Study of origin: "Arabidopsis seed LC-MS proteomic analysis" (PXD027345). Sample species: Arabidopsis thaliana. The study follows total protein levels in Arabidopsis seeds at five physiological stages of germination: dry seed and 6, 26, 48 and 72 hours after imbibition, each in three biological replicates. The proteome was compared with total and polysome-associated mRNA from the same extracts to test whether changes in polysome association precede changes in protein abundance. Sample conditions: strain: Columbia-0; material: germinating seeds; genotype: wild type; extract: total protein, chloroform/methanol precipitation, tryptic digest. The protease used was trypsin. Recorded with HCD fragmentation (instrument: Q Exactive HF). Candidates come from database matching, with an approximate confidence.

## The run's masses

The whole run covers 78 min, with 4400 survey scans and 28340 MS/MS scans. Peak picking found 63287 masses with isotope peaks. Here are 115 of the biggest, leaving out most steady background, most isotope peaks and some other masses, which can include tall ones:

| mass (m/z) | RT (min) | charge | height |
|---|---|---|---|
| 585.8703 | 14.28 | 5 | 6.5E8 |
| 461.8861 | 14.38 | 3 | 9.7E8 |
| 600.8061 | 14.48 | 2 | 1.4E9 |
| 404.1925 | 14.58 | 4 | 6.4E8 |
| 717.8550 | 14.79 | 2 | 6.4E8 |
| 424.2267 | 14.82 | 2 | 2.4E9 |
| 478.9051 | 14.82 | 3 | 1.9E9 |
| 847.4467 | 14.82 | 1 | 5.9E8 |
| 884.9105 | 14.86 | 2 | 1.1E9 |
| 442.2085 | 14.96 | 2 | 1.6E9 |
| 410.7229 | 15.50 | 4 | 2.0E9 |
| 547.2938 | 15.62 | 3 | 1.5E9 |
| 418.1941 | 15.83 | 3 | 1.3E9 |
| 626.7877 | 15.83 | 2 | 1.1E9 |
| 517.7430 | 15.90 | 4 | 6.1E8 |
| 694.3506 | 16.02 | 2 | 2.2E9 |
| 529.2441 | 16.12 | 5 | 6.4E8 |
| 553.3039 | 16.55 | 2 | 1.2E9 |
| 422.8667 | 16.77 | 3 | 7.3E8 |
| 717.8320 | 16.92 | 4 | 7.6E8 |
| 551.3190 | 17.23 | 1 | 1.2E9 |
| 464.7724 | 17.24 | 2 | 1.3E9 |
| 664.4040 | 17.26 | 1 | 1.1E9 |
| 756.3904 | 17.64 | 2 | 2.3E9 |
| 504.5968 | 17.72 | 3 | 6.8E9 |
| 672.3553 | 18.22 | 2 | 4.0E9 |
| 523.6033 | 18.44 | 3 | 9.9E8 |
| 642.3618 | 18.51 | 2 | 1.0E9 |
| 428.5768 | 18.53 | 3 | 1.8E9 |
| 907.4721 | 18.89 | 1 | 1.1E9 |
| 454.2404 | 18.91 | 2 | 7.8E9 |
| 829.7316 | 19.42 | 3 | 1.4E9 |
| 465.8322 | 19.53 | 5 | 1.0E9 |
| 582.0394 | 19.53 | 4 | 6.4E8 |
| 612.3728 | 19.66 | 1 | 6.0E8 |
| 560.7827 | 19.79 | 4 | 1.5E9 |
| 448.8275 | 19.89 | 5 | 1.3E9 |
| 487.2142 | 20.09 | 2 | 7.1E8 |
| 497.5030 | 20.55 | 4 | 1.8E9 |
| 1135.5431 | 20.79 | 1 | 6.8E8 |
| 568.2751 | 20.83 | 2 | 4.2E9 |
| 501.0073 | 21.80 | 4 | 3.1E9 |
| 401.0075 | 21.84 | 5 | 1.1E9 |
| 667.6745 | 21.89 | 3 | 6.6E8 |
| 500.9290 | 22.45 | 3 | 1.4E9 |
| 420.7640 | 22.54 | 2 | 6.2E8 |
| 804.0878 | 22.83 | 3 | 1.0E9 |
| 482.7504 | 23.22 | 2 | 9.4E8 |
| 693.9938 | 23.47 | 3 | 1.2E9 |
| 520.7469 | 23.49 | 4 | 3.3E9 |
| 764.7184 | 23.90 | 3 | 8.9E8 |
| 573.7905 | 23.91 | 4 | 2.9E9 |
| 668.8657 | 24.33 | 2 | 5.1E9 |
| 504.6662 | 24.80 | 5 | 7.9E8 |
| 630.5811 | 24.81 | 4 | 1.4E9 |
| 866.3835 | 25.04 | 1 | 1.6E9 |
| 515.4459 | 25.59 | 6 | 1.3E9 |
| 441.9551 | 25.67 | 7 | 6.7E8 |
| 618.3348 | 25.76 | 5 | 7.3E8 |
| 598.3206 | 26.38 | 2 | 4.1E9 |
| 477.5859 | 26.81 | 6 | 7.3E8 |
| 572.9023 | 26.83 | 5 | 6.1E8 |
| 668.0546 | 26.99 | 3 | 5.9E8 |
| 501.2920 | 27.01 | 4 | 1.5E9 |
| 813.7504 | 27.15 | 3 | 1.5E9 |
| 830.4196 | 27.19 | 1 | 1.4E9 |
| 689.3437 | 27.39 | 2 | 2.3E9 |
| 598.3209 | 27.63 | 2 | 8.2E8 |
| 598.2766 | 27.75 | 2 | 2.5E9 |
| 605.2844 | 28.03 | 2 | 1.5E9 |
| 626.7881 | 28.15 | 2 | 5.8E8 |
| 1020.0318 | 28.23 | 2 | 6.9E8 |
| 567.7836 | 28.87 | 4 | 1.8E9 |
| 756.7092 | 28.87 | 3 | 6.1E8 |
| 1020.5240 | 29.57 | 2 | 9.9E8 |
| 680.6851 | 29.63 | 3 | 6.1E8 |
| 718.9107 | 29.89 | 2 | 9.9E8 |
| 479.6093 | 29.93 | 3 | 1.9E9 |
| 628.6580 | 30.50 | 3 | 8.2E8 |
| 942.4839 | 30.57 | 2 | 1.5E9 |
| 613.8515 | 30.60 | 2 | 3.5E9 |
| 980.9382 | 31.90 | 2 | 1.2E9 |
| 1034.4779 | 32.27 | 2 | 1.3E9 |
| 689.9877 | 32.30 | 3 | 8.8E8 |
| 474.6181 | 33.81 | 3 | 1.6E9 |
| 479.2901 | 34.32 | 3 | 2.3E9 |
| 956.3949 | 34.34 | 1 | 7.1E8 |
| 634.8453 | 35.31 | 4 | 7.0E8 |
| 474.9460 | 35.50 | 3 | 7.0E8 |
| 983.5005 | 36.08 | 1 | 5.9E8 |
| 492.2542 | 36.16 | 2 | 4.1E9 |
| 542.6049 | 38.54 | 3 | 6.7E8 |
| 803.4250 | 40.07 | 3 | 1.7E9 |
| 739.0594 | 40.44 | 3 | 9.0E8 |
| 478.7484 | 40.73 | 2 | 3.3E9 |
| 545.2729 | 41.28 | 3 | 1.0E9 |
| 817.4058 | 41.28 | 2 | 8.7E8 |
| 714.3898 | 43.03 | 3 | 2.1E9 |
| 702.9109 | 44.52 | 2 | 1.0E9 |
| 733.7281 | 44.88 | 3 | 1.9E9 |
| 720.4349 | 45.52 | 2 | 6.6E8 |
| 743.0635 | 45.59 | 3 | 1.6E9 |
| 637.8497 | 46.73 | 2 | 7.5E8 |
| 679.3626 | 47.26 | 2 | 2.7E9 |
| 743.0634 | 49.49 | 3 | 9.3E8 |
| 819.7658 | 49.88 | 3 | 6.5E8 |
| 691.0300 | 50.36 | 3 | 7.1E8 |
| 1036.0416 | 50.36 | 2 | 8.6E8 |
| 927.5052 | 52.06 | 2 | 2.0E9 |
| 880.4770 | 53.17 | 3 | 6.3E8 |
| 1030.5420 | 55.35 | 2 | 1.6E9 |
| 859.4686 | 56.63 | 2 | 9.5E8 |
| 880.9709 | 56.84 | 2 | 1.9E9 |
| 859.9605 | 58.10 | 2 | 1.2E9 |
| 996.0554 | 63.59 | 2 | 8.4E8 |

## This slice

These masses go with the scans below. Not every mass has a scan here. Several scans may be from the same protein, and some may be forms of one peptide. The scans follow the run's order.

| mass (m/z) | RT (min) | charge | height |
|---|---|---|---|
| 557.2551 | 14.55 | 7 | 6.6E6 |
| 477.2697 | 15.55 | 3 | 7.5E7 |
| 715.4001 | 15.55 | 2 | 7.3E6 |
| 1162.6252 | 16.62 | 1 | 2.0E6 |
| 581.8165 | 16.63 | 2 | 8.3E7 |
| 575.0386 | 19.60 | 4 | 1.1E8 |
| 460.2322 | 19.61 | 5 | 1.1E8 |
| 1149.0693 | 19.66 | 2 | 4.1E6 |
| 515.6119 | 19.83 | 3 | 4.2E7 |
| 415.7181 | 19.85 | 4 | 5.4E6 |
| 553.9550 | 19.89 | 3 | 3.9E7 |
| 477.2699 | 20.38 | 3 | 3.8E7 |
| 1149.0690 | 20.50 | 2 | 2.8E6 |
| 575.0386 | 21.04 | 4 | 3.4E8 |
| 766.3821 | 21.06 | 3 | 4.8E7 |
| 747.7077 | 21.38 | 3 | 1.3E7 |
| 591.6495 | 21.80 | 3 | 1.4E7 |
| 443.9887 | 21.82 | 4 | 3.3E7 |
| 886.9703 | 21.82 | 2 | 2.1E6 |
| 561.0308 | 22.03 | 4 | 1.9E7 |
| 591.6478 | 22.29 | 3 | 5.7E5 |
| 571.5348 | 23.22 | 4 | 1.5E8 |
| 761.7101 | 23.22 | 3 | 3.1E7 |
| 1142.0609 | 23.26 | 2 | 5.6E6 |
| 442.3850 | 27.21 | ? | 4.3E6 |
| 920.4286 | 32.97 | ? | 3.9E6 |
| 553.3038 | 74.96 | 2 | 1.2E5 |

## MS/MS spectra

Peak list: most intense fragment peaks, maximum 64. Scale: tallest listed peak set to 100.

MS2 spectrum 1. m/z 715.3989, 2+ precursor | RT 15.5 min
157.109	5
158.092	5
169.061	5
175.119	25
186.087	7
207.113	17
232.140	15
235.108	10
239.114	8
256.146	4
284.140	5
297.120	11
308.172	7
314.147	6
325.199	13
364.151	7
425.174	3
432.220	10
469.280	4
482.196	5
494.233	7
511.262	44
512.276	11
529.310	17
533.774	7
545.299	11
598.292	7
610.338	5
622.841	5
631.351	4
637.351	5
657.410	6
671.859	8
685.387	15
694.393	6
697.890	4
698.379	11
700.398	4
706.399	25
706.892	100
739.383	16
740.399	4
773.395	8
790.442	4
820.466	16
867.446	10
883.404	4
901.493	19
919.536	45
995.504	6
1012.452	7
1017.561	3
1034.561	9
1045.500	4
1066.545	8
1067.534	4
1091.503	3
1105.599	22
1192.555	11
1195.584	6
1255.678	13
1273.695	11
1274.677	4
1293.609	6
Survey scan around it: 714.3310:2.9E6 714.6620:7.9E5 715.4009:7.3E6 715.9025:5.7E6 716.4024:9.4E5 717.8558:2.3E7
Fragment assignments:
y(1)-H2O	157.11
y(1)-NH3	158.09
y(1)	175.12
y(2)	232.14
b(3)-NH3	308.17
b(3)	325.20
b(5)-NH3	494.23
b(5)	511.26
y(5)	529.31
y(11)-NH3++	622.84
y(11)++	631.35
y(6)	657.41
prec-H2O++	706.40
prec-NH3++	706.89
b(7)	773.40
y(7)	820.47
b(8)	901.49
y(8)	919.54
y(9)	1034.56
y(10)	1105.60
b(12)	1255.68
Possible peptides:
* PARADVYKPSLGR - 99%

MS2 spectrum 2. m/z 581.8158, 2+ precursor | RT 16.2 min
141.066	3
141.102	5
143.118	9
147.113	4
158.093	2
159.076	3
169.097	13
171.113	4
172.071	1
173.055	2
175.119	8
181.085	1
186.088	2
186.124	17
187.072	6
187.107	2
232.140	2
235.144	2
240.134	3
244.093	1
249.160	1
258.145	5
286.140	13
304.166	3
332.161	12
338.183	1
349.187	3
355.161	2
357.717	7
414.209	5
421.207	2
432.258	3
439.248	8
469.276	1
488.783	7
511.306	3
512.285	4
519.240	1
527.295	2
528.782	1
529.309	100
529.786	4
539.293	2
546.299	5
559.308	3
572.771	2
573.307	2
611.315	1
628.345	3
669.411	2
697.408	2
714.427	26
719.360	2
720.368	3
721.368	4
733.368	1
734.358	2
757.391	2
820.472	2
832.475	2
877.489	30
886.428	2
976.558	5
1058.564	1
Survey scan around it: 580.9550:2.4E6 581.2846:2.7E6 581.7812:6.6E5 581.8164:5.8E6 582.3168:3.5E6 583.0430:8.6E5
Relative to scan 1, this peptide measures about 267.17 Da lighter. Recurring here: scan 1's y(1), y(2) and y(5).
Fragment assignments:
int. LG-CO	143.12
y(1)-NH3	158.09
a(2)	159.08
int. LG	171.11
y(1)	175.12
b(2)	187.07
y(2)	232.14
a(3)	258.15
b(3)	286.14
int. YK(cam)	349.19
y(6)++	357.72
y(4)	432.26
y(7)++	439.25
y(8)++	488.78
y(5)-NH3	512.29
y(5)	529.31
y(9)++	546.30
prec-NH3++	573.31
y(6)	714.43
y(7)	877.49
y(8)	976.56
Possible peptides:
* ADVYK(cam)PSLGR - 90%

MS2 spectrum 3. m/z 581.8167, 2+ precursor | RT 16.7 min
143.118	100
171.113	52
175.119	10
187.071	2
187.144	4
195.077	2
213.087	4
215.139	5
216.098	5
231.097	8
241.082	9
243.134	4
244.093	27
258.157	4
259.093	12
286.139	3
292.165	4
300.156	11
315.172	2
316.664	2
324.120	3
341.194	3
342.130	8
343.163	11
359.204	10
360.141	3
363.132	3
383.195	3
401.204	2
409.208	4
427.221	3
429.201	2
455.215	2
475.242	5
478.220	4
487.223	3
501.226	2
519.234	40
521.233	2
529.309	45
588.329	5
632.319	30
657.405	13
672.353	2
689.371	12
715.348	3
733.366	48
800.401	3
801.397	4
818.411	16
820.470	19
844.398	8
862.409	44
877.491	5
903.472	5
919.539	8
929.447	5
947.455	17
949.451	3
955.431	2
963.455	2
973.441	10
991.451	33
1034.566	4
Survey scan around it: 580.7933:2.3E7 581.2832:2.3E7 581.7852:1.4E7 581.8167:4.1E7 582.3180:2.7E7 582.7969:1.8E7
Relative to scan 1, this peptide measures about 267.16 Da lighter. Recurring here: scan 1's y(1), y(5), y(6), y(7), y(8) and y(9). Moved by the same mass: that scan's b(5) to 244.09 (b(2) here).
Fragment assignments:
y(1)	175.12
a(2)	216.10
b(2)	244.09
a(3)	315.17
b(3)	343.16
y(5)	529.31
y(6)	657.41
b(7)-H2O	800.40
b(7)	818.41
y(7)	820.47
y(8)	919.54
y(9)	1034.57
Possible peptides:
* (cam)-ADVYKPSLGR - 75%
* another sequence or form - 25%

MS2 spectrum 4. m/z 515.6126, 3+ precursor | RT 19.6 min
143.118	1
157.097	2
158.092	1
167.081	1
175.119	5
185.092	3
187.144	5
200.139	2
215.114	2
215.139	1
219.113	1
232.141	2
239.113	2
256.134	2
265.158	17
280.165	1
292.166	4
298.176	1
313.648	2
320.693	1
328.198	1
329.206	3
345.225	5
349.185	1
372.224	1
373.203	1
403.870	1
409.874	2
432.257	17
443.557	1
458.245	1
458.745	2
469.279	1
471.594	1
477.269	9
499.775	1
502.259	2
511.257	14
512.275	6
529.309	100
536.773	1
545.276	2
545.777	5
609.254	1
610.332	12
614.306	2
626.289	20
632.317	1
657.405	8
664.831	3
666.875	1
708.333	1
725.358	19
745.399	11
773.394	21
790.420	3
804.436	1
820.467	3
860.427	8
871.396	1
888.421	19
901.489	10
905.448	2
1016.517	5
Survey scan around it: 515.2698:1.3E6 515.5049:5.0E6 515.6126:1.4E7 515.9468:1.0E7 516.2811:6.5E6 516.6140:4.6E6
Compared with scan 1, this peptide measures about 115.03 Da heavier. Shared peaks include that scan's y(1), y(2), y(5), y(6) and y(7). Shifted by that mass: scan 1's b(5) to 626.29 (b(6) here), b(7) to 888.42 (b(8) here), b(8) to 1016.52 (b(9) here).
Fragment assignments:
y(1)-NH3	158.09
y(1)	175.12
a(2)	185.09
y(2)-NH3	215.11
y(2)	232.14
b(5)++	256.13
y(5)++	265.16
int. PSL-H2O	280.17
int. YK	292.17
int. PSL	298.18
b(6)++	313.65
y(6)-NH3++	320.69
y(3)-NH3	328.20
y(6)++	329.21
y(3)	345.23
y(4)	432.26
y(13)+++	477.27
b(5)	511.26
y(5)	529.31
int. PARADV	610.33
b(6)	626.29
y(6)	657.41
y(12)++	666.88
b(7)-NH3	708.33
b(7)	725.36
y(7)	820.47
a(8)	860.43
b(8)-NH3	871.40
b(8)	888.42
b(9)	1016.52
Possible peptides:
* DPARADVYKPSLGR - 99%

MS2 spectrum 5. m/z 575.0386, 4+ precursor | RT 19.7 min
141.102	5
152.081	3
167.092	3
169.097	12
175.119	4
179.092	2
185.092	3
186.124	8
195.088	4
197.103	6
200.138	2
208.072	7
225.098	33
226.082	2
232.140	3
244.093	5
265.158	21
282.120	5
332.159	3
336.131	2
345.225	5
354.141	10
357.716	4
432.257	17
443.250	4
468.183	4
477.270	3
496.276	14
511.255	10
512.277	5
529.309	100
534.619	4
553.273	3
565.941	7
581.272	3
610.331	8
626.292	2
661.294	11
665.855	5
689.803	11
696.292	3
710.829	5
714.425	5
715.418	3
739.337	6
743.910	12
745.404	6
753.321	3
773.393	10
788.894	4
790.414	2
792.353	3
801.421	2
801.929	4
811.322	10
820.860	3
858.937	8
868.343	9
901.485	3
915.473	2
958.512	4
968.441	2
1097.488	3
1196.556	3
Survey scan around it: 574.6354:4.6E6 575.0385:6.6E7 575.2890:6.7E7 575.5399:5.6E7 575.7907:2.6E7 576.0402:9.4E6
Against scan 4, this peptide measures about 752.31 Da heavier. The peaks in common include that scan's y(1), y(2), y(3), y(4), y(5) and y(5)++.
Fragment assignments:
int. PA-CO	141.10
int. PA	169.10
y(1)	175.12
int. PS	185.09
a(2)	197.10
b(2)	225.10
b(4)-NH3++	226.08
y(2)	232.14
int. EN	244.09
y(5)++	265.16
b(3)-H2O	336.13
y(3)	345.23
b(3)	354.14
y(6)++	357.72
y(4)	432.26
b(4)	468.18
y(13)+++	496.28
y(5)	529.31
y(14)+++	534.62
a(5)	553.27
b(5)	581.27
int. PARADV	610.33
b(12)++	661.29
b(6)	696.29
b(13)++	710.83
y(6)	714.43
y(13)++	743.91
b(14)++	792.35
y(14)++	801.42
y(14)++ M+1	801.93
b(7)	811.32
y(15)++	858.94
y(16)++	915.47
b(17)-NH3++	968.44
Possible peptides:
* SHENIDDPARADVYK(cam)PSLGR - 90%

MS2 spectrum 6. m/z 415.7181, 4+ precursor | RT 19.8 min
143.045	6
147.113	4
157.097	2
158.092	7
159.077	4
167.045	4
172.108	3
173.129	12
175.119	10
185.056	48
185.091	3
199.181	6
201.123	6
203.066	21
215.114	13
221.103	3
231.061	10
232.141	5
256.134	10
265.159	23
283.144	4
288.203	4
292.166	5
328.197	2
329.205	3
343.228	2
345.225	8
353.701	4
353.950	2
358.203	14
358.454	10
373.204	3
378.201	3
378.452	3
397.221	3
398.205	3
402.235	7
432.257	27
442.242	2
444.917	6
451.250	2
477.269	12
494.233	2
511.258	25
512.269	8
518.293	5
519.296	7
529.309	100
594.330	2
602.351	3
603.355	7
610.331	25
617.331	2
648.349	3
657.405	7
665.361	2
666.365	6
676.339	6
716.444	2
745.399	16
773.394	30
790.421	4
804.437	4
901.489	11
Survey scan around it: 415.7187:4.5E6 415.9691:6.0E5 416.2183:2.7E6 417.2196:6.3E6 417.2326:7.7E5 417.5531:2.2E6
Against scan 4, the neutral mass is about 115.03 Da heavier. The two peak together, so the shorter may have broken off the longer in the ion source. Shared peaks include that scan's y(2), y(3), y(4), y(5), y(5)++, y(6), y(6)++ and y(13)+++.
Fragment assignments:
int. PS-CO	157.10
y(1)-NH3	158.09
int. SL-CO	173.13
y(1)	175.12
int. PS	185.09
int. SL	201.12
a(2)	203.07
y(2)-NH3	215.11
b(2)	231.06
y(2)	232.14
y(5)++	265.16
int. YK	292.17
y(3)-NH3	328.20
y(6)++	329.21
y(3)	345.23
y(13)++++	358.20
y(13)++++ M+1	358.45
y(4)	432.26
int. RADV	442.24
y(12)+++	444.92
y(13)+++	477.27
y(5)	529.31
int. PARADV	610.33
y(6)	657.41
Possible peptides:
* DDPARADVYKPSLGR - 99%

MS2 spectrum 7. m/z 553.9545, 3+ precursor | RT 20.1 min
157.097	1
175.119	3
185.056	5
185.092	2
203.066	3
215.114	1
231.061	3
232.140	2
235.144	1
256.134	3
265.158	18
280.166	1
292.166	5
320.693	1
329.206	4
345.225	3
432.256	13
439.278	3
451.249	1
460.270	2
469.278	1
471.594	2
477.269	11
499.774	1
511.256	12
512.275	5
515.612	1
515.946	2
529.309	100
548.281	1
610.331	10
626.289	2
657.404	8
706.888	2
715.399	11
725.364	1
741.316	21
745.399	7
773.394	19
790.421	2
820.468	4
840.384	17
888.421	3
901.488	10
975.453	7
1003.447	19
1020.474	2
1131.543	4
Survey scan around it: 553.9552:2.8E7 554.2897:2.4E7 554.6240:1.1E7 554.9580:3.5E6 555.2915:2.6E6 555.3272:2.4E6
The same neutral mass as scan 6, in a different charge state and at about the same time. The peaks in common include scan 6's y(2), y(3), y(4), y(5), y(5)++, y(6), y(6)++ and y(13)+++.
Fragment assignments:
int. PS-CO	157.10
y(1)	175.12
int. PS	185.09
a(2)	203.07
y(2)-NH3	215.11
b(2)	231.06
y(2)	232.14
y(5)++	265.16
int. YK	292.17
y(6)-NH3++	320.69
y(6)++	329.21
y(3)	345.23
y(4)	432.26
y(8)++	460.27
y(13)+++	477.27
y(14)+++	515.61
y(14)+++ M+1	515.95
y(5)	529.31
prec-NH3+++	548.28
int. PARADV	610.33
b(6)	626.29
y(6)	657.40
y(13)-NH3++	706.89
y(13)++	715.40
b(7)	741.32
y(7)	820.47
b(8)	840.38
a(9)	975.45
b(9)	1003.45
b(10)	1131.54
Possible peptides:
* DDPARADVYKPSLGR - 99%

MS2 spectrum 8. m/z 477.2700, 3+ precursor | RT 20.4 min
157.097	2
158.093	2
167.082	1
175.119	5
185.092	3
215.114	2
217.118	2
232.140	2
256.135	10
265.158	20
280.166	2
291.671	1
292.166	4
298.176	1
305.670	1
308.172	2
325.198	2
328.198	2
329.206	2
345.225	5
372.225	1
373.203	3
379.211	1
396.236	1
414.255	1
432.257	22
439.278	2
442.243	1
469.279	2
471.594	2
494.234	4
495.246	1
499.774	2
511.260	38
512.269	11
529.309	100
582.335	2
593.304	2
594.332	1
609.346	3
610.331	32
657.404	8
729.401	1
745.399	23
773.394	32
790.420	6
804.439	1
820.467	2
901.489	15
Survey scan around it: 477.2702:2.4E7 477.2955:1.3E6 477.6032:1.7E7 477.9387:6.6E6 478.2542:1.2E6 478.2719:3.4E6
The same neutral mass as scan 1, in a different charge state, but 5 min later. Shared peaks include scan 1's b(5), b(7), b(8), y(1), y(2), y(5), y(6) and y(7).
Fragment assignments:
int. PS-CO	157.10
y(1)-NH3	158.09
int. PS-H2O	167.08
y(1)	175.12
int. PS	185.09
y(2)-NH3	215.11
y(2)	232.14
b(5)++	256.14
y(5)++	265.16
int. PSL-H2O	280.17
int. YK	292.17
int. PSL	298.18
b(6)++	305.67
b(3)-NH3	308.17
b(3)	325.20
y(3)-NH3	328.20
y(6)++	329.21
y(3)	345.23
b(4)-NH3	379.21
b(4)	396.24
y(4)	432.26
b(8)-H2O++	442.24
prec-NH3+++	471.59
b(5)-NH3	494.23
b(9)++	499.77
b(5)	511.26
y(5)	529.31
a(6)	582.34
b(6)-NH3	593.30
b(6)	610.33
y(6)	657.40
a(7)	745.40
b(7)	773.39
y(7)	820.47
b(8)	901.49
Possible peptides:
* PARADVYKPSLGR - 99%

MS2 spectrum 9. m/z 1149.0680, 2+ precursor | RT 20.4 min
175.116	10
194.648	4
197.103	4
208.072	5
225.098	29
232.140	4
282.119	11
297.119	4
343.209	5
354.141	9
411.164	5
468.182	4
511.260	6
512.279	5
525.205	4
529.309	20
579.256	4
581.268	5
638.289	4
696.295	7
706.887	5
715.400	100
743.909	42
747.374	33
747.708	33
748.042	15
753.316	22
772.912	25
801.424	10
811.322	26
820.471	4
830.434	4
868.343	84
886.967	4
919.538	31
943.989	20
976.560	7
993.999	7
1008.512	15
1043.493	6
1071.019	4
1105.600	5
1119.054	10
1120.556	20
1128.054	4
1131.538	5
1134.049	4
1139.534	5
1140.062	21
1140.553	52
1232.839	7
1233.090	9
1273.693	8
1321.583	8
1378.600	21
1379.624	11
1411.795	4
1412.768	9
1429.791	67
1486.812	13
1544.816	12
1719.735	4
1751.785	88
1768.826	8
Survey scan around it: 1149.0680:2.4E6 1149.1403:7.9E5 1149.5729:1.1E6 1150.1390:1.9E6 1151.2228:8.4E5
Fragment assignments:
y(1)	175.12
y(2)	232.14
b(2)	282.12
b(3)	411.16
int. PARAD	511.26
y(5)-NH3	512.28
b(4)	525.21
y(5)	529.31
b(5)	638.29
y(13)-NH3++	706.89
y(13)++	715.40
b(6)	753.32
y(14)++	772.91
y(7)	820.47
y(15)++	830.43
b(7)	868.34
y(16)++	886.97
y(8)	919.54
y(17)++	943.99
y(18)++	1008.51
y(10)	1105.60
prec-H2O++	1140.06
prec-NH3++	1140.55
b(12)	1378.60
y(13)-NH3	1412.77
y(13)	1429.79
y(14)	1544.82
b(15)-NH3	1751.79
b(15)	1768.83
Possible peptides:
* (cam)-SHENIDDPARADVYKPSLGR - 40%
* SH(cam)ENIDDPARADVYKPSLGR - 25%
* SHE(cam)NIDDPARADVYKPSLGR - 5%
* another sequence or form - 30%
The doubt is over which residue is modified.

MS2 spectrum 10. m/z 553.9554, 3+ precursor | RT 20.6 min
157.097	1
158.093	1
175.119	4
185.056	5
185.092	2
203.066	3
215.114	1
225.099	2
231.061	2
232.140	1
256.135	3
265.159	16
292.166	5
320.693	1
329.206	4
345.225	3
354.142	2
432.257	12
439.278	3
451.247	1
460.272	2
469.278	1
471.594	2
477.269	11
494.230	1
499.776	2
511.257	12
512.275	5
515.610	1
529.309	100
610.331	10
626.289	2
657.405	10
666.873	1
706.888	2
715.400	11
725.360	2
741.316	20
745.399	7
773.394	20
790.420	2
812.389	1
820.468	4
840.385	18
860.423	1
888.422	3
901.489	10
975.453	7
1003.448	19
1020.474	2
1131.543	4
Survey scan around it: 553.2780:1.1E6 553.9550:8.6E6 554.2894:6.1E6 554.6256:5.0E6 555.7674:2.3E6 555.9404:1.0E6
Same neutral mass as scan 6, at another charge. Shared peaks include scan 6's y(2), y(3), y(4), y(5), y(5)++, y(6), y(6)++ and y(13)+++.
Fragment assignments:
int. PS-CO	157.10
y(1)-NH3	158.09
y(1)	175.12
int. PS	185.09
a(2)	203.07
y(2)-NH3	215.11
b(2)	231.06
y(2)	232.14
y(5)++	265.16
int. YK	292.17
y(6)-NH3++	320.69
y(6)++	329.21
y(3)	345.23
y(4)	432.26
y(8)++	460.27
y(13)+++	477.27
y(14)+++	515.61
y(5)	529.31
int. PARADV	610.33
b(6)	626.29
y(6)	657.41
y(12)++	666.87
y(13)-NH3++	706.89
y(13)++	715.40
b(7)	741.32
a(8)	812.39
y(7)	820.47
b(8)	840.39
a(9)	975.45
b(9)	1003.45
b(10)	1131.54
Possible peptides:
* DDPARADVYKPSLGR - 99%

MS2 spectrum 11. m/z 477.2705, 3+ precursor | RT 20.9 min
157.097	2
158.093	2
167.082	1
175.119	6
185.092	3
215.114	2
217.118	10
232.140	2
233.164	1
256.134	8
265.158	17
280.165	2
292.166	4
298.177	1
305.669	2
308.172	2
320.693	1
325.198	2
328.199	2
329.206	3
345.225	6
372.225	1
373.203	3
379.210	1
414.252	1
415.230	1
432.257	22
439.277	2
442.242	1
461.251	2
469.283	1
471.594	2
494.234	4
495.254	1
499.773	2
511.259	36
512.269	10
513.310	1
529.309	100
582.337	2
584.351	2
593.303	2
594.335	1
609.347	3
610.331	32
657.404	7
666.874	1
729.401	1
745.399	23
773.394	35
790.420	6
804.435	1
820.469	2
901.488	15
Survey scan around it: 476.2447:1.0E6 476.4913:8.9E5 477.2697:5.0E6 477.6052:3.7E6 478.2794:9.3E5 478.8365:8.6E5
Same precursor as scan 8. Shared peaks include that scan's y(2), y(3), y(4), y(5), y(5)++, y(6), y(6)++ and y(7).
Fragment assignments:
int. PS-CO	157.10
y(1)-NH3	158.09
int. PS-H2O	167.08
y(1)	175.12
int. PS	185.09
y(2)-NH3	215.11
y(2)	232.14
b(5)++	256.13
y(5)++	265.16
int. PSL-H2O	280.17
int. YK	292.17
int. PSL	298.18
b(6)++	305.67
b(3)-NH3	308.17
y(6)-NH3++	320.69
b(3)	325.20
y(3)-NH3	328.20
y(6)++	329.21
y(3)	345.23
b(4)-NH3	379.21
y(4)-NH3	415.23
y(4)	432.26
b(8)-H2O++	442.24
prec-NH3+++	471.59
b(5)-NH3	494.23
b(9)++	499.77
b(5)	511.26
y(5)	529.31
a(6)	582.34
b(6)-NH3	593.30
b(6)	610.33
y(6)	657.40
y(12)++	666.87
a(7)	745.40
b(7)	773.39
y(7)	820.47
b(8)	901.49
Possible peptides:
* PARADVYKPSLGR - 99%

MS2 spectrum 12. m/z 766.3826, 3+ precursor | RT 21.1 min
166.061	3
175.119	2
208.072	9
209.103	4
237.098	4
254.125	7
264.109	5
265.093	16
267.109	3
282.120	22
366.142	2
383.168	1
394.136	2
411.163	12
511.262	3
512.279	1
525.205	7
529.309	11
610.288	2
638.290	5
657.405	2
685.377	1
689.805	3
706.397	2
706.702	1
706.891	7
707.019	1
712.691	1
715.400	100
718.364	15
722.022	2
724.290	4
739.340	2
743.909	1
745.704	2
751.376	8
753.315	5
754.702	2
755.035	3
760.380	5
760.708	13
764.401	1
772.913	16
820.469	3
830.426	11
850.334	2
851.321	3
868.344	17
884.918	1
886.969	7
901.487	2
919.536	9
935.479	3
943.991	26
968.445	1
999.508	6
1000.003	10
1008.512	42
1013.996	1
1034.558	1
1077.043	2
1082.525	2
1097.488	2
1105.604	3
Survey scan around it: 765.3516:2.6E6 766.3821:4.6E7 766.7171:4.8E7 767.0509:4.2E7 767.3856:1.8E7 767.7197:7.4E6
Compared with scan 10, this peptide measures about 637.28 Da heavier. Shared peaks include scan 10's y(1), y(5), y(6), y(7) and y(13)++. Moved by the same mass: that scan's b(2) to 868.34 (b(7) here).
Fragment assignments:
y(1)	175.12
a(2)	254.13
b(2)-H2O	264.11
b(2)	282.12
a(3)	383.17
b(3)	411.16
int. PARAD	511.26
y(5)-NH3	512.28
b(4)	525.21
y(5)	529.31
b(5)	638.29
y(6)	657.41
b(12)++	689.81
y(13)-H2O++	706.40
y(13)-NH3++	706.89
y(13)++	715.40
b(13)++	739.34
b(6)	753.32
prec-H2O+++	760.38
prec-NH3+++	760.71
y(14)-NH3++	764.40
y(14)++	772.91
y(7)	820.47
y(15)++	830.43
b(7)-H2O	850.33
b(7)-NH3	851.32
b(7)	868.34
b(15)++	884.92
y(16)++	886.97
y(8)	919.54
y(17)-NH3++	935.48
y(17)++	943.99
b(17)-NH3++	968.45
y(18)-H2O++	999.51
y(18)-NH3++	1000.00
y(18)++	1008.51
y(9)	1034.56
y(10)	1105.60
Possible peptides:
* SH(cam)ENIDDPARADVYKPSLGR - 50%
* (cam)-SHENIDDPARADVYKPSLGR - 35%
* another sequence or form - 15%
The doubt is over which residue is modified.

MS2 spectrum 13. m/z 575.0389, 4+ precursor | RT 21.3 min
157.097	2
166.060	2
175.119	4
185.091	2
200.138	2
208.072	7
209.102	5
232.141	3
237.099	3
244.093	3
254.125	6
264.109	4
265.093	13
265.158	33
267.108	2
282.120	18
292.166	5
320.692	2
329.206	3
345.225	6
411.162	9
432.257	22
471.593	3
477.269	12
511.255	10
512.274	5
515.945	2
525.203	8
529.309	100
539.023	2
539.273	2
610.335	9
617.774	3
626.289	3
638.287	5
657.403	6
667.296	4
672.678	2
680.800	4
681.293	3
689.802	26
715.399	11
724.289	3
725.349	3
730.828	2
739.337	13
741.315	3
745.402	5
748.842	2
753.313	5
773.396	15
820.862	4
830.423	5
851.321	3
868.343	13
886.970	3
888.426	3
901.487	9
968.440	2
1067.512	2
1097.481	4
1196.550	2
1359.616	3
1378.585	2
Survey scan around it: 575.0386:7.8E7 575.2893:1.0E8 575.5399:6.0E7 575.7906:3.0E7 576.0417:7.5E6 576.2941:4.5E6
Fragment assignments:
int. PS-CO	157.10
y(1)	175.12
int. PS	185.09
y(2)	232.14
int. EN	244.09
a(2)	254.13
b(2)-H2O	264.11
y(5)++	265.16
b(2)	282.12
int. YK	292.17
y(6)-NH3++	320.69
y(6)++	329.21
y(3)	345.23
b(3)	411.16
y(4)	432.26
y(13)+++	477.27
b(4)	525.20
y(5)	529.31
int. PARADV	610.34
b(5)	638.29
y(6)	657.40
y(18)+++	672.68
b(12)-H2O++	680.80
b(12)-NH3++	681.29
b(12)++	689.80
y(13)++	715.40
b(13)-NH3++	730.83
b(13)++	739.34
b(6)	753.31
b(14)++	820.86
y(15)++	830.42
b(7)-NH3	851.32
b(7)	868.34
y(16)++	886.97
b(17)-NH3++	968.44
b(12)	1378.59
Possible peptides:
* SH(cam)ENIDDPARADVYKPSLGR - 35%
* (cam)-SHENIDDPARADVYKPSLGR - 35%
* another sequence or form - 30%
The doubt is over which residue is modified.

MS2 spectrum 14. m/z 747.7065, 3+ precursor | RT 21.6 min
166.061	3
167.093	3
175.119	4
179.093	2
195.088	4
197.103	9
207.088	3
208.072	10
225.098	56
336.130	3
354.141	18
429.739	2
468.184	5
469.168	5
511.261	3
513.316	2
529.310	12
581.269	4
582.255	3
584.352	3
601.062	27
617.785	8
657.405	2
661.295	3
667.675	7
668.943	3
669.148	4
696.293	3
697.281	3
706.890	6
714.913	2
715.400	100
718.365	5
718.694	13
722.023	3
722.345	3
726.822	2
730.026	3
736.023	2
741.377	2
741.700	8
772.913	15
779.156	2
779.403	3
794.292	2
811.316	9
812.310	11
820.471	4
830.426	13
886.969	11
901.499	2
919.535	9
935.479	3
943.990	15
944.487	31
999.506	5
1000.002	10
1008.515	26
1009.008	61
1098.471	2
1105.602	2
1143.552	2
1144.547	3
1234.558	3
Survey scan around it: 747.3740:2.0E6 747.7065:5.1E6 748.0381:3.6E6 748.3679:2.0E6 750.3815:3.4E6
Fragment assignments:
y(1)	175.12
a(2)	197.10
b(2)-H2O	207.09
b(2)	225.10
b(3)-H2O	336.13
b(3)	354.14
b(4)	468.18
int. PARAD	511.26
y(5)	529.31
b(5)	581.27
y(6)	657.41
b(12)++	661.30
b(6)	696.29
y(13)-NH3++	706.89
y(13)++	715.40
y(19)+++	718.37
y(19)+++ M+1	718.69
prec-H2O+++	741.38
prec-NH3+++	741.70
y(14)++	772.91
b(7)-NH3	794.29
b(7)	811.32
y(7)	820.47
y(15)++	830.43
y(16)++	886.97
y(8)	919.54
y(17)-NH3++	935.48
y(17)++	943.99
y(17)++ M+1	944.49
y(18)-H2O++	999.51
y(18)-NH3++	1000.00
y(18)++	1008.52
y(18)++ M+1	1009.01
y(10)	1105.60
Possible peptides:
* SHENIDDPARADVYKPSLGR isolated at M+1 - 80%
* SHEN(deam)IDDPARADVYKPSLGR - 10%
The 1 Da shift has two readings: isotope or deamidation.

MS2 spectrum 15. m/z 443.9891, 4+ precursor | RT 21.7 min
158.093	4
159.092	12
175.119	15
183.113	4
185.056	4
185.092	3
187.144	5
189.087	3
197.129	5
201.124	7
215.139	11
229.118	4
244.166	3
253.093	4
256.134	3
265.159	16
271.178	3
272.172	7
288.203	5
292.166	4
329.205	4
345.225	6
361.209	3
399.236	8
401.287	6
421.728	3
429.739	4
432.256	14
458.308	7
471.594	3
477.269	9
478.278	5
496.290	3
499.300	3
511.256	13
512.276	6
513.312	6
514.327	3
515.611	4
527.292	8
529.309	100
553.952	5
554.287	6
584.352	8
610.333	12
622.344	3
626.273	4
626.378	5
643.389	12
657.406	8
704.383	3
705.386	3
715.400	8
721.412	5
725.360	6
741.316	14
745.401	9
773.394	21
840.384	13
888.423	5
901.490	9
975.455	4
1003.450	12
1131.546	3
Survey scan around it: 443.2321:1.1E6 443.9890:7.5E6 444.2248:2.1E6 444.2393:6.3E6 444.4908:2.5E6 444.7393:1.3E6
Relative to scan 10, this peptide measures about 113.08 Da heavier. Shared peaks include that scan's y(4), y(5), y(5)++, y(6), y(6)++, y(13)++, y(13)+++ and y(14)+++.
Fragment assignments:
y(1)-NH3	158.09
y(1)	175.12
int. PS	185.09
a(2)	201.12
b(2)	229.12
y(5)++	265.16
int. YK	292.17
y(6)++	329.21
y(3)	345.23
y(4)	432.26
y(13)+++	477.27
y(14)+++	515.61
y(5)	529.31
y(15)+++	553.95
y(15)+++ M+1	554.29
int. PARADV	610.33
y(11)-H2O++	622.34
y(6)	657.41
y(13)++	715.40
Possible peptides:
* IDDPARADVYKPSLGR - 98%

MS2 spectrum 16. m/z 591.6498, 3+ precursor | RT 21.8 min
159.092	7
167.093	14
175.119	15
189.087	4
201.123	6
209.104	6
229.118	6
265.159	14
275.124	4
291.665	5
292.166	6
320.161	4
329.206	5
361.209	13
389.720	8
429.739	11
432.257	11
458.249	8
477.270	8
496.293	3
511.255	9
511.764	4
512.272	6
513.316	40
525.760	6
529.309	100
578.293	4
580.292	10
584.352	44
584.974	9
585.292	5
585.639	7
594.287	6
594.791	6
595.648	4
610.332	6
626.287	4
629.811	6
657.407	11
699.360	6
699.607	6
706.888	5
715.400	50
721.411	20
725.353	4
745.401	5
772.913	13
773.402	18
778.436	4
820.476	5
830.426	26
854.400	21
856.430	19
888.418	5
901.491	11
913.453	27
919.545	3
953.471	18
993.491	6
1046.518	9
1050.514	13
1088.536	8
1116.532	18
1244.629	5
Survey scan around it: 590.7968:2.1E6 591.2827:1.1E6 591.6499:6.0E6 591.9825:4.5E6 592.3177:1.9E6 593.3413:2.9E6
Same neutral mass as scan 15, at another charge and at about the same time. The peaks in common include that scan's y(1), y(4), y(5), y(5)++, y(6), y(6)++, y(13)++ and y(13)+++.
Fragment assignments:
y(1)	175.12
a(2)	201.12
b(2)	229.12
y(5)++	265.16
int. YK	292.17
y(6)++	329.21
y(4)	432.26
y(13)+++	477.27
y(5)	529.31
prec-H2O+++	585.64
int. PARADV	610.33
y(6)	657.41
y(13)-NH3++	706.89
y(13)++	715.40
y(14)++	772.91
y(15)++	830.43
b(8)	854.40
y(8)	919.55
b(9)	953.47
a(10)	1088.54
b(10)	1116.53
b(11)	1244.63
Possible peptides:
* IDDPARADVYKPSLGR - 99%

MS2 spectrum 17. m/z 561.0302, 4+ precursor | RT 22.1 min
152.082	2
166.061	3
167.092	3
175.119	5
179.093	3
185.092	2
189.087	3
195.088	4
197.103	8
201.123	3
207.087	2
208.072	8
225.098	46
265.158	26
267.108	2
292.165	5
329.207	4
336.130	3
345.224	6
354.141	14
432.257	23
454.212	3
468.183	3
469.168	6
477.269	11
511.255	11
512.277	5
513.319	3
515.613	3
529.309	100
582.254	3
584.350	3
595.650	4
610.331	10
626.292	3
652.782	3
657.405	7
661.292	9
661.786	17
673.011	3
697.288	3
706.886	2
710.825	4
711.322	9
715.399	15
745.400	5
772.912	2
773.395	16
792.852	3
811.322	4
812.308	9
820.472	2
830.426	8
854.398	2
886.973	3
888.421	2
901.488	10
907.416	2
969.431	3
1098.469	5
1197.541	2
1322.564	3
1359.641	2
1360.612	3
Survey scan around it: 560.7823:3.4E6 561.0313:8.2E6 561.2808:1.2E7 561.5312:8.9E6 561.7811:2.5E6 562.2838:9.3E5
Compared with scan 5, the neutral mass is about 56.03 Da lighter. The peaks in common include scan 5's b(2), b(3), y(1), y(3), y(4), y(5) and y(5)++.
Fragment assignments:
y(1)	175.12
int. PS	185.09
a(2)	197.10
int. SL	201.12
b(2)-H2O	207.09
b(2)	225.10
y(5)++	265.16
int. HE	267.11
int. YK	292.17
y(6)++	329.21
b(3)-H2O	336.13
y(3)	345.22
b(3)	354.14
y(4)	432.26
b(4)	469.17
y(13)+++	477.27
y(5)-NH3	512.28
y(14)+++	515.61
y(5)	529.31
b(5)	582.25
int. PARADV	610.33
b(12)-H2O++	652.78
y(6)	657.41
b(12)++	661.79
y(18)+++	673.01
b(6)	697.29
y(13)-NH3++	706.89
b(13)++	711.32
y(13)++	715.40
y(14)++	772.91
b(14)++	792.85
b(7)	812.31
y(7)	820.47
y(15)++	830.43
y(16)++	886.97
b(12)	1322.56
Possible peptides:
* SHEN(deam)IDDPARADVYKPSLGR - 99%

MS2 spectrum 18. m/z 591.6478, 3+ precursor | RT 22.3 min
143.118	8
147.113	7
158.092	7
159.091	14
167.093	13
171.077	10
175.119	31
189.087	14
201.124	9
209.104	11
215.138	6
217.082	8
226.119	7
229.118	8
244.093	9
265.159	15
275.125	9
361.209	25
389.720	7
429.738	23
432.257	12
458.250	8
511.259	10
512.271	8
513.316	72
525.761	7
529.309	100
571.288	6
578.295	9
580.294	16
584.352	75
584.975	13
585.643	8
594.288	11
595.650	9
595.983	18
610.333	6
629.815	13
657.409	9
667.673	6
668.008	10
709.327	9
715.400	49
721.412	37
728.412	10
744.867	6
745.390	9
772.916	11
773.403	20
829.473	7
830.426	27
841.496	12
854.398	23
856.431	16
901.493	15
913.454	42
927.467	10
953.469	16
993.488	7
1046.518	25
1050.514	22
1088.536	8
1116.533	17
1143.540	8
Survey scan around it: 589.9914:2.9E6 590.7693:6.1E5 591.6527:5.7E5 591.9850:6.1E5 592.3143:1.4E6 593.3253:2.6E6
The same neutral mass as scan 15, in a different charge state. The peaks in common include scan 15's b(2), y(1), y(4), y(5), y(5)++, y(6) and y(13)++.
Fragment assignments:
y(1)-NH3	158.09
y(1)	175.12
a(2)	201.12
b(2)	229.12
y(5)++	265.16
y(4)	432.26
int. PARAD	511.26
y(5)	529.31
prec-H2O+++	585.64
int. PARADV	610.33
y(6)	657.41
y(13)++	715.40
y(14)++	772.92
y(15)++	830.43
b(8)	854.40
b(9)	953.47
a(10)	1088.54
b(10)	1116.53
Possible peptides:
* IDDPARADVYKPSLGR - 99%

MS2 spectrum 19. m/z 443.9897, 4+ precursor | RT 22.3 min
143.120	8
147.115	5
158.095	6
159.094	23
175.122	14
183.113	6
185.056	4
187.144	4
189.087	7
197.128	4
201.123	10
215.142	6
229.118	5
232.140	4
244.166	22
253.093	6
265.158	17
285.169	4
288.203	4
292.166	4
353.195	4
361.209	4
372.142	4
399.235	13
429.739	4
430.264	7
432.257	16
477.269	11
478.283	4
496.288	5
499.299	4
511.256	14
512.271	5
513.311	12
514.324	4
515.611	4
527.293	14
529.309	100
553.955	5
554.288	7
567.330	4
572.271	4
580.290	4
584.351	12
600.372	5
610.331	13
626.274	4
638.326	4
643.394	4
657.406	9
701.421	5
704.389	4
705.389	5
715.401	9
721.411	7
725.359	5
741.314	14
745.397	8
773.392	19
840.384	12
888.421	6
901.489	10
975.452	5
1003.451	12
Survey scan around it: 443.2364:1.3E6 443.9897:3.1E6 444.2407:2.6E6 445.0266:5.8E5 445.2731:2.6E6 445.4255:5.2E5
The same neutral mass as scan 16, in a different charge state. Shared peaks include that scan's b(2), y(1), y(4), y(5), y(5)++, y(6), y(13)++ and y(13)+++.
Fragment assignments:
y(1)-NH3	158.10
y(1)	175.12
a(2)	201.12
b(2)	229.12
y(2)	232.14
y(5)++	265.16
y(4)	432.26
y(13)+++	477.27
y(14)+++	515.61
y(5)	529.31
y(15)+++	553.96
y(15)+++ M+1	554.29
int. PARADV	610.33
y(6)	657.41
y(13)++	715.40
Possible peptides:
* IDDPARADVYKPSLGR - 99%

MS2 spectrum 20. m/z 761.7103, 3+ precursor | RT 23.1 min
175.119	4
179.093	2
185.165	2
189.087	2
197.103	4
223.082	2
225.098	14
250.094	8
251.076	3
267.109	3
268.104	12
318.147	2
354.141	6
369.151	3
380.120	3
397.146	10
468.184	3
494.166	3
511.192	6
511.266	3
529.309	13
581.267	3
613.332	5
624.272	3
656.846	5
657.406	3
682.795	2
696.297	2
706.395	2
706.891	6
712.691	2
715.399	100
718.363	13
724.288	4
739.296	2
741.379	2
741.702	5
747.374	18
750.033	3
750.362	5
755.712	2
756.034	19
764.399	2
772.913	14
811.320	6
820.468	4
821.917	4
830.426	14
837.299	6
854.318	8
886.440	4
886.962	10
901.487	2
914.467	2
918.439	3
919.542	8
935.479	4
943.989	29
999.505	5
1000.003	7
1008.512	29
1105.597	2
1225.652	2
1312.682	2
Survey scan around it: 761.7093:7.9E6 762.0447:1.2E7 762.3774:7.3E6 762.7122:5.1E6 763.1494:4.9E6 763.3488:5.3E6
Relative to scan 17, this peptide measures about 42.02 Da heavier. Shared peaks include that scan's y(1), y(5), y(6), y(7), y(13)++, y(14)++, y(15)++ and y(16)++. Moved by the same mass, divided by the ion's charge: that scan's b(4) to 511.19, b(5) to 624.27, b(6) to 739.30, b(12)++ to 682.80.
Fragment assignments:
y(1)	175.12
b(2)-H2O	250.09
int. HE	267.11
b(2)	268.10
a(3)	369.15
b(3)	397.15
b(4)-NH3	494.17
b(4)	511.19
int. PARAD	511.27
y(5)	529.31
b(5)	624.27
y(6)	657.41
b(12)++	682.80
y(13)-H2O++	706.40
y(13)-NH3++	706.89
y(13)++	715.40
y(19)+++	718.36
b(6)	739.30
prec-H2O+++	755.71
prec-NH3+++	756.03
y(14)-NH3++	764.40
y(14)++	772.91
y(7)	820.47
y(15)-NH3++	821.92
y(15)++	830.43
b(7)-NH3	837.30
y(16)++	886.96
y(8)	919.54
y(17)-NH3++	935.48
y(17)++	943.99
y(18)-H2O++	999.51
y(18)-NH3++	1000.00
y(18)++	1008.51
y(10)	1105.60
Possible peptides:
* (carb)-SHENIDDPARADVYKPSLGR - 85%
* another sequence or form - 15%

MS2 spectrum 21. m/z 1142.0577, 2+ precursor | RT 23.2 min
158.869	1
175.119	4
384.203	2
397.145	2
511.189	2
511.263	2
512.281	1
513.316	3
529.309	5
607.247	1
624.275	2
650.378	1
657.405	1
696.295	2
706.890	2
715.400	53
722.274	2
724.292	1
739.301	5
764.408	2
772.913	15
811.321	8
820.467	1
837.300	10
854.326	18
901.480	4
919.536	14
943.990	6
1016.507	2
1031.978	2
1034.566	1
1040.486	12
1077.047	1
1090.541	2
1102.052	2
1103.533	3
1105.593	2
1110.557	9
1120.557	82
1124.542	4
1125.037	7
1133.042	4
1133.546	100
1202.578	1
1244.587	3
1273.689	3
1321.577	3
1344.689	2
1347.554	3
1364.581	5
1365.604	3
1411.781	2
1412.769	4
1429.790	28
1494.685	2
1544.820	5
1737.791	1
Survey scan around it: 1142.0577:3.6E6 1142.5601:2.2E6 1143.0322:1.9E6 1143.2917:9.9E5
The same neutral mass as scan 20, in a different charge state and at about the same time. Shared peaks include scan 20's y(5), y(6), y(7), y(8), y(10), y(13)++, y(14)++ and y(17)++.
Fragment assignments:
y(1)	175.12
b(3)	397.15
b(4)	511.19
int. PARAD	511.26
y(5)-NH3	512.28
y(5)	529.31
b(5)-NH3	607.25
b(5)	624.28
y(6)	657.41
y(13)-NH3++	706.89
y(13)++	715.40
b(6)-NH3	722.27
b(6)	739.30
y(14)++	772.91
y(7)	820.47
b(7)-NH3	837.30
b(7)	854.33
y(8)	919.54
y(17)++	943.99
y(9)	1034.57
y(19)++	1077.05
y(10)	1105.59
prec-NH3++	1133.55
b(12)-NH3	1347.55
b(12)	1364.58
y(13)-H2O	1411.78
y(13)-NH3	1412.77
y(13)	1429.79
y(14)	1544.82
b(15)-NH3	1737.79
Possible peptides:
* (carb)-SHENIDDPARADVYKPSLGR - 85%
* another sequence or form - 15%

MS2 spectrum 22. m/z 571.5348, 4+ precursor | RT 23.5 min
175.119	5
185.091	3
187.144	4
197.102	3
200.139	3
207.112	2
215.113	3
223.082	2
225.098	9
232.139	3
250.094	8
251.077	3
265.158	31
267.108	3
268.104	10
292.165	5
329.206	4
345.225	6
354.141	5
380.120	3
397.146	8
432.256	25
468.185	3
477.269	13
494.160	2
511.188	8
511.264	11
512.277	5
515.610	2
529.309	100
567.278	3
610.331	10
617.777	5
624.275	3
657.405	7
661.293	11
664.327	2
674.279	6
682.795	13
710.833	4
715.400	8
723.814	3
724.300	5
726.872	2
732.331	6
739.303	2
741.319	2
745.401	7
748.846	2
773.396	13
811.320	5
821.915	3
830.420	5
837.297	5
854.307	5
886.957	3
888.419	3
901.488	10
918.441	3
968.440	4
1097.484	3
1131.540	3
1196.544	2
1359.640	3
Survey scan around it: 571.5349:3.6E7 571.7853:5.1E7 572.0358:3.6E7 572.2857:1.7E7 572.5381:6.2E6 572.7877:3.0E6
The same neutral mass as scan 20, at another charge and at about the same time. Shared peaks include that scan's b(5), b(6), b(12)++, y(1), y(5), y(6), y(13)++ and y(15)++.
Fragment assignments:
y(1)	175.12
int. PS	185.09
y(2)-NH3	215.11
y(2)	232.14
b(2)-H2O	250.09
y(5)++	265.16
int. HE	267.11
b(2)	268.10
int. YK	292.17
y(6)++	329.21
y(3)	345.23
b(3)	397.15
y(4)	432.26
y(13)+++	477.27
b(4)-NH3	494.16
b(4)	511.19
int. PARAD	511.26
y(5)-NH3	512.28
y(14)+++	515.61
y(5)	529.31
prec-NH3++++	567.28
int. PARADV	610.33
b(5)	624.28
y(6)	657.41
b(12)-NH3++	674.28
b(12)++	682.80
y(13)++	715.40
b(13)-NH3++	723.81
b(13)++	732.33
b(6)	739.30
y(15)-NH3++	821.92
y(15)++	830.42
b(7)-NH3	837.30
Possible peptides:
* (carb)-SHENIDDPARADVYKPSLGR - 90%

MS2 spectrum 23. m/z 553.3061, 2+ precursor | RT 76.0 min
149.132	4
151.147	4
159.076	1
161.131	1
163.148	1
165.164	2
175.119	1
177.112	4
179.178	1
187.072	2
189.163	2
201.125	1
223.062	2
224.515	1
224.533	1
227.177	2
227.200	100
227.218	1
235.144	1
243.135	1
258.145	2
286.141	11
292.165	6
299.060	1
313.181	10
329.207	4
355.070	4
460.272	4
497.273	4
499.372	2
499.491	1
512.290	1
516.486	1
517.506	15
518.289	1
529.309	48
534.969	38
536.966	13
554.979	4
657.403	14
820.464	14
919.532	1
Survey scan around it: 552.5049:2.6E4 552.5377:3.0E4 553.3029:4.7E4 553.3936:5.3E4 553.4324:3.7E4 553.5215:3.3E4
Compared with scan 2, this peptide measures about 57.02 Da lighter. Shared peaks include scan 2's b(2), b(3), y(1) and y(5). Moved by the same mass, divided by the ion's charge: scan 2's y(6) to 657.40, y(6)++ to 329.21, y(7) to 820.46, y(8) to 919.53, y(8)++ to 460.27.
Fragment assignments:
a(2)	159.08
y(1)	175.12
b(2)	187.07
a(3)	258.15
b(3)	286.14
y(6)++	329.21
y(8)++	460.27
y(5)-NH3	512.29
y(5)	529.31
y(6)	657.40
y(7)	820.46
y(8)	919.53
Possible peptides:
* ADVYKPSLGR - 99%

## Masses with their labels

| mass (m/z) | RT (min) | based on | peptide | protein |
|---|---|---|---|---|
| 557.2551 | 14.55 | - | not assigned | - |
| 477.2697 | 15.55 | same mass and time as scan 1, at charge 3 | PARADVYKPSLGR | CRC |
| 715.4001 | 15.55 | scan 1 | PARADVYKPSLGR | CRC |
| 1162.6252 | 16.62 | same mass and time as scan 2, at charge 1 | ADVYK(cam)PSLGR | CRC |
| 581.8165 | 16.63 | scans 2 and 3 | ADVYK(cam)PSLGR | CRC |
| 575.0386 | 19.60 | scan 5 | SHENIDDPARADVYK(cam)PSLGR | CRC |
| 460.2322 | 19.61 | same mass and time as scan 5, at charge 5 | SHENIDDPARADVYK(cam)PSLGR | CRC |
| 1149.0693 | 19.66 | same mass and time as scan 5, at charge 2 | SHENIDDPARADVYK(cam)PSLGR | CRC |
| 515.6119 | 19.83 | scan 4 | DPARADVYKPSLGR | CRC |
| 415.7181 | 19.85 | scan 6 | DDPARADVYKPSLGR | CRC |
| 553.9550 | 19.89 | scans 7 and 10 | DDPARADVYKPSLGR | CRC |
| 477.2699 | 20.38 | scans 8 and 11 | PARADVYKPSLGR | CRC |
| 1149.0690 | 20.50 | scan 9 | (cam)-SHENIDDPARADVYKPSLGR (only a guess) | CRC, if the peptide is right |
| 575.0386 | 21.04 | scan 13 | SH(cam)ENIDDPARADVYKPSLGR (only a guess) | CRC, if the peptide is right |
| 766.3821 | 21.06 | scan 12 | SH(cam)ENIDDPARADVYKPSLGR (site uncertain) | CRC |
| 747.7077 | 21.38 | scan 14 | SHENIDDPARADVYKPSLGR isolated at M+1 (uncertain) | CRC |
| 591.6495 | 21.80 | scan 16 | IDDPARADVYKPSLGR | CRC |
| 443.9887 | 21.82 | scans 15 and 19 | IDDPARADVYKPSLGR | CRC |
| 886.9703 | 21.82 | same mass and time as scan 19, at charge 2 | IDDPARADVYKPSLGR | CRC |
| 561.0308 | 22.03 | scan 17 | SHEN(deam)IDDPARADVYKPSLGR | CRC |
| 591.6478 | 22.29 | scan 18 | IDDPARADVYKPSLGR | CRC |
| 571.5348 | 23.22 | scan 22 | (carb)-SHENIDDPARADVYKPSLGR | CRC |
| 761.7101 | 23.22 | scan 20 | (carb)-SHENIDDPARADVYKPSLGR | CRC |
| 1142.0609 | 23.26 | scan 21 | (carb)-SHENIDDPARADVYKPSLGR | CRC |
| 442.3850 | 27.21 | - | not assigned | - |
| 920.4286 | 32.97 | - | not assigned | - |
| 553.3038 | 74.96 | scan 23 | ADVYKPSLGR | CRC |

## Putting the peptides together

- Scans 1, 2, 4, 5, 6, 7, 8, 10, 11, 12, 14, 15, 16, 17, 18, 19, 20, 21, 22 and 23: 6 peptides of 12S seed storage protein CRC (CRC, Q96318). These scans cover residues 344-363 of its 524 residues. Scans 3, 9 and 13 may belong here too.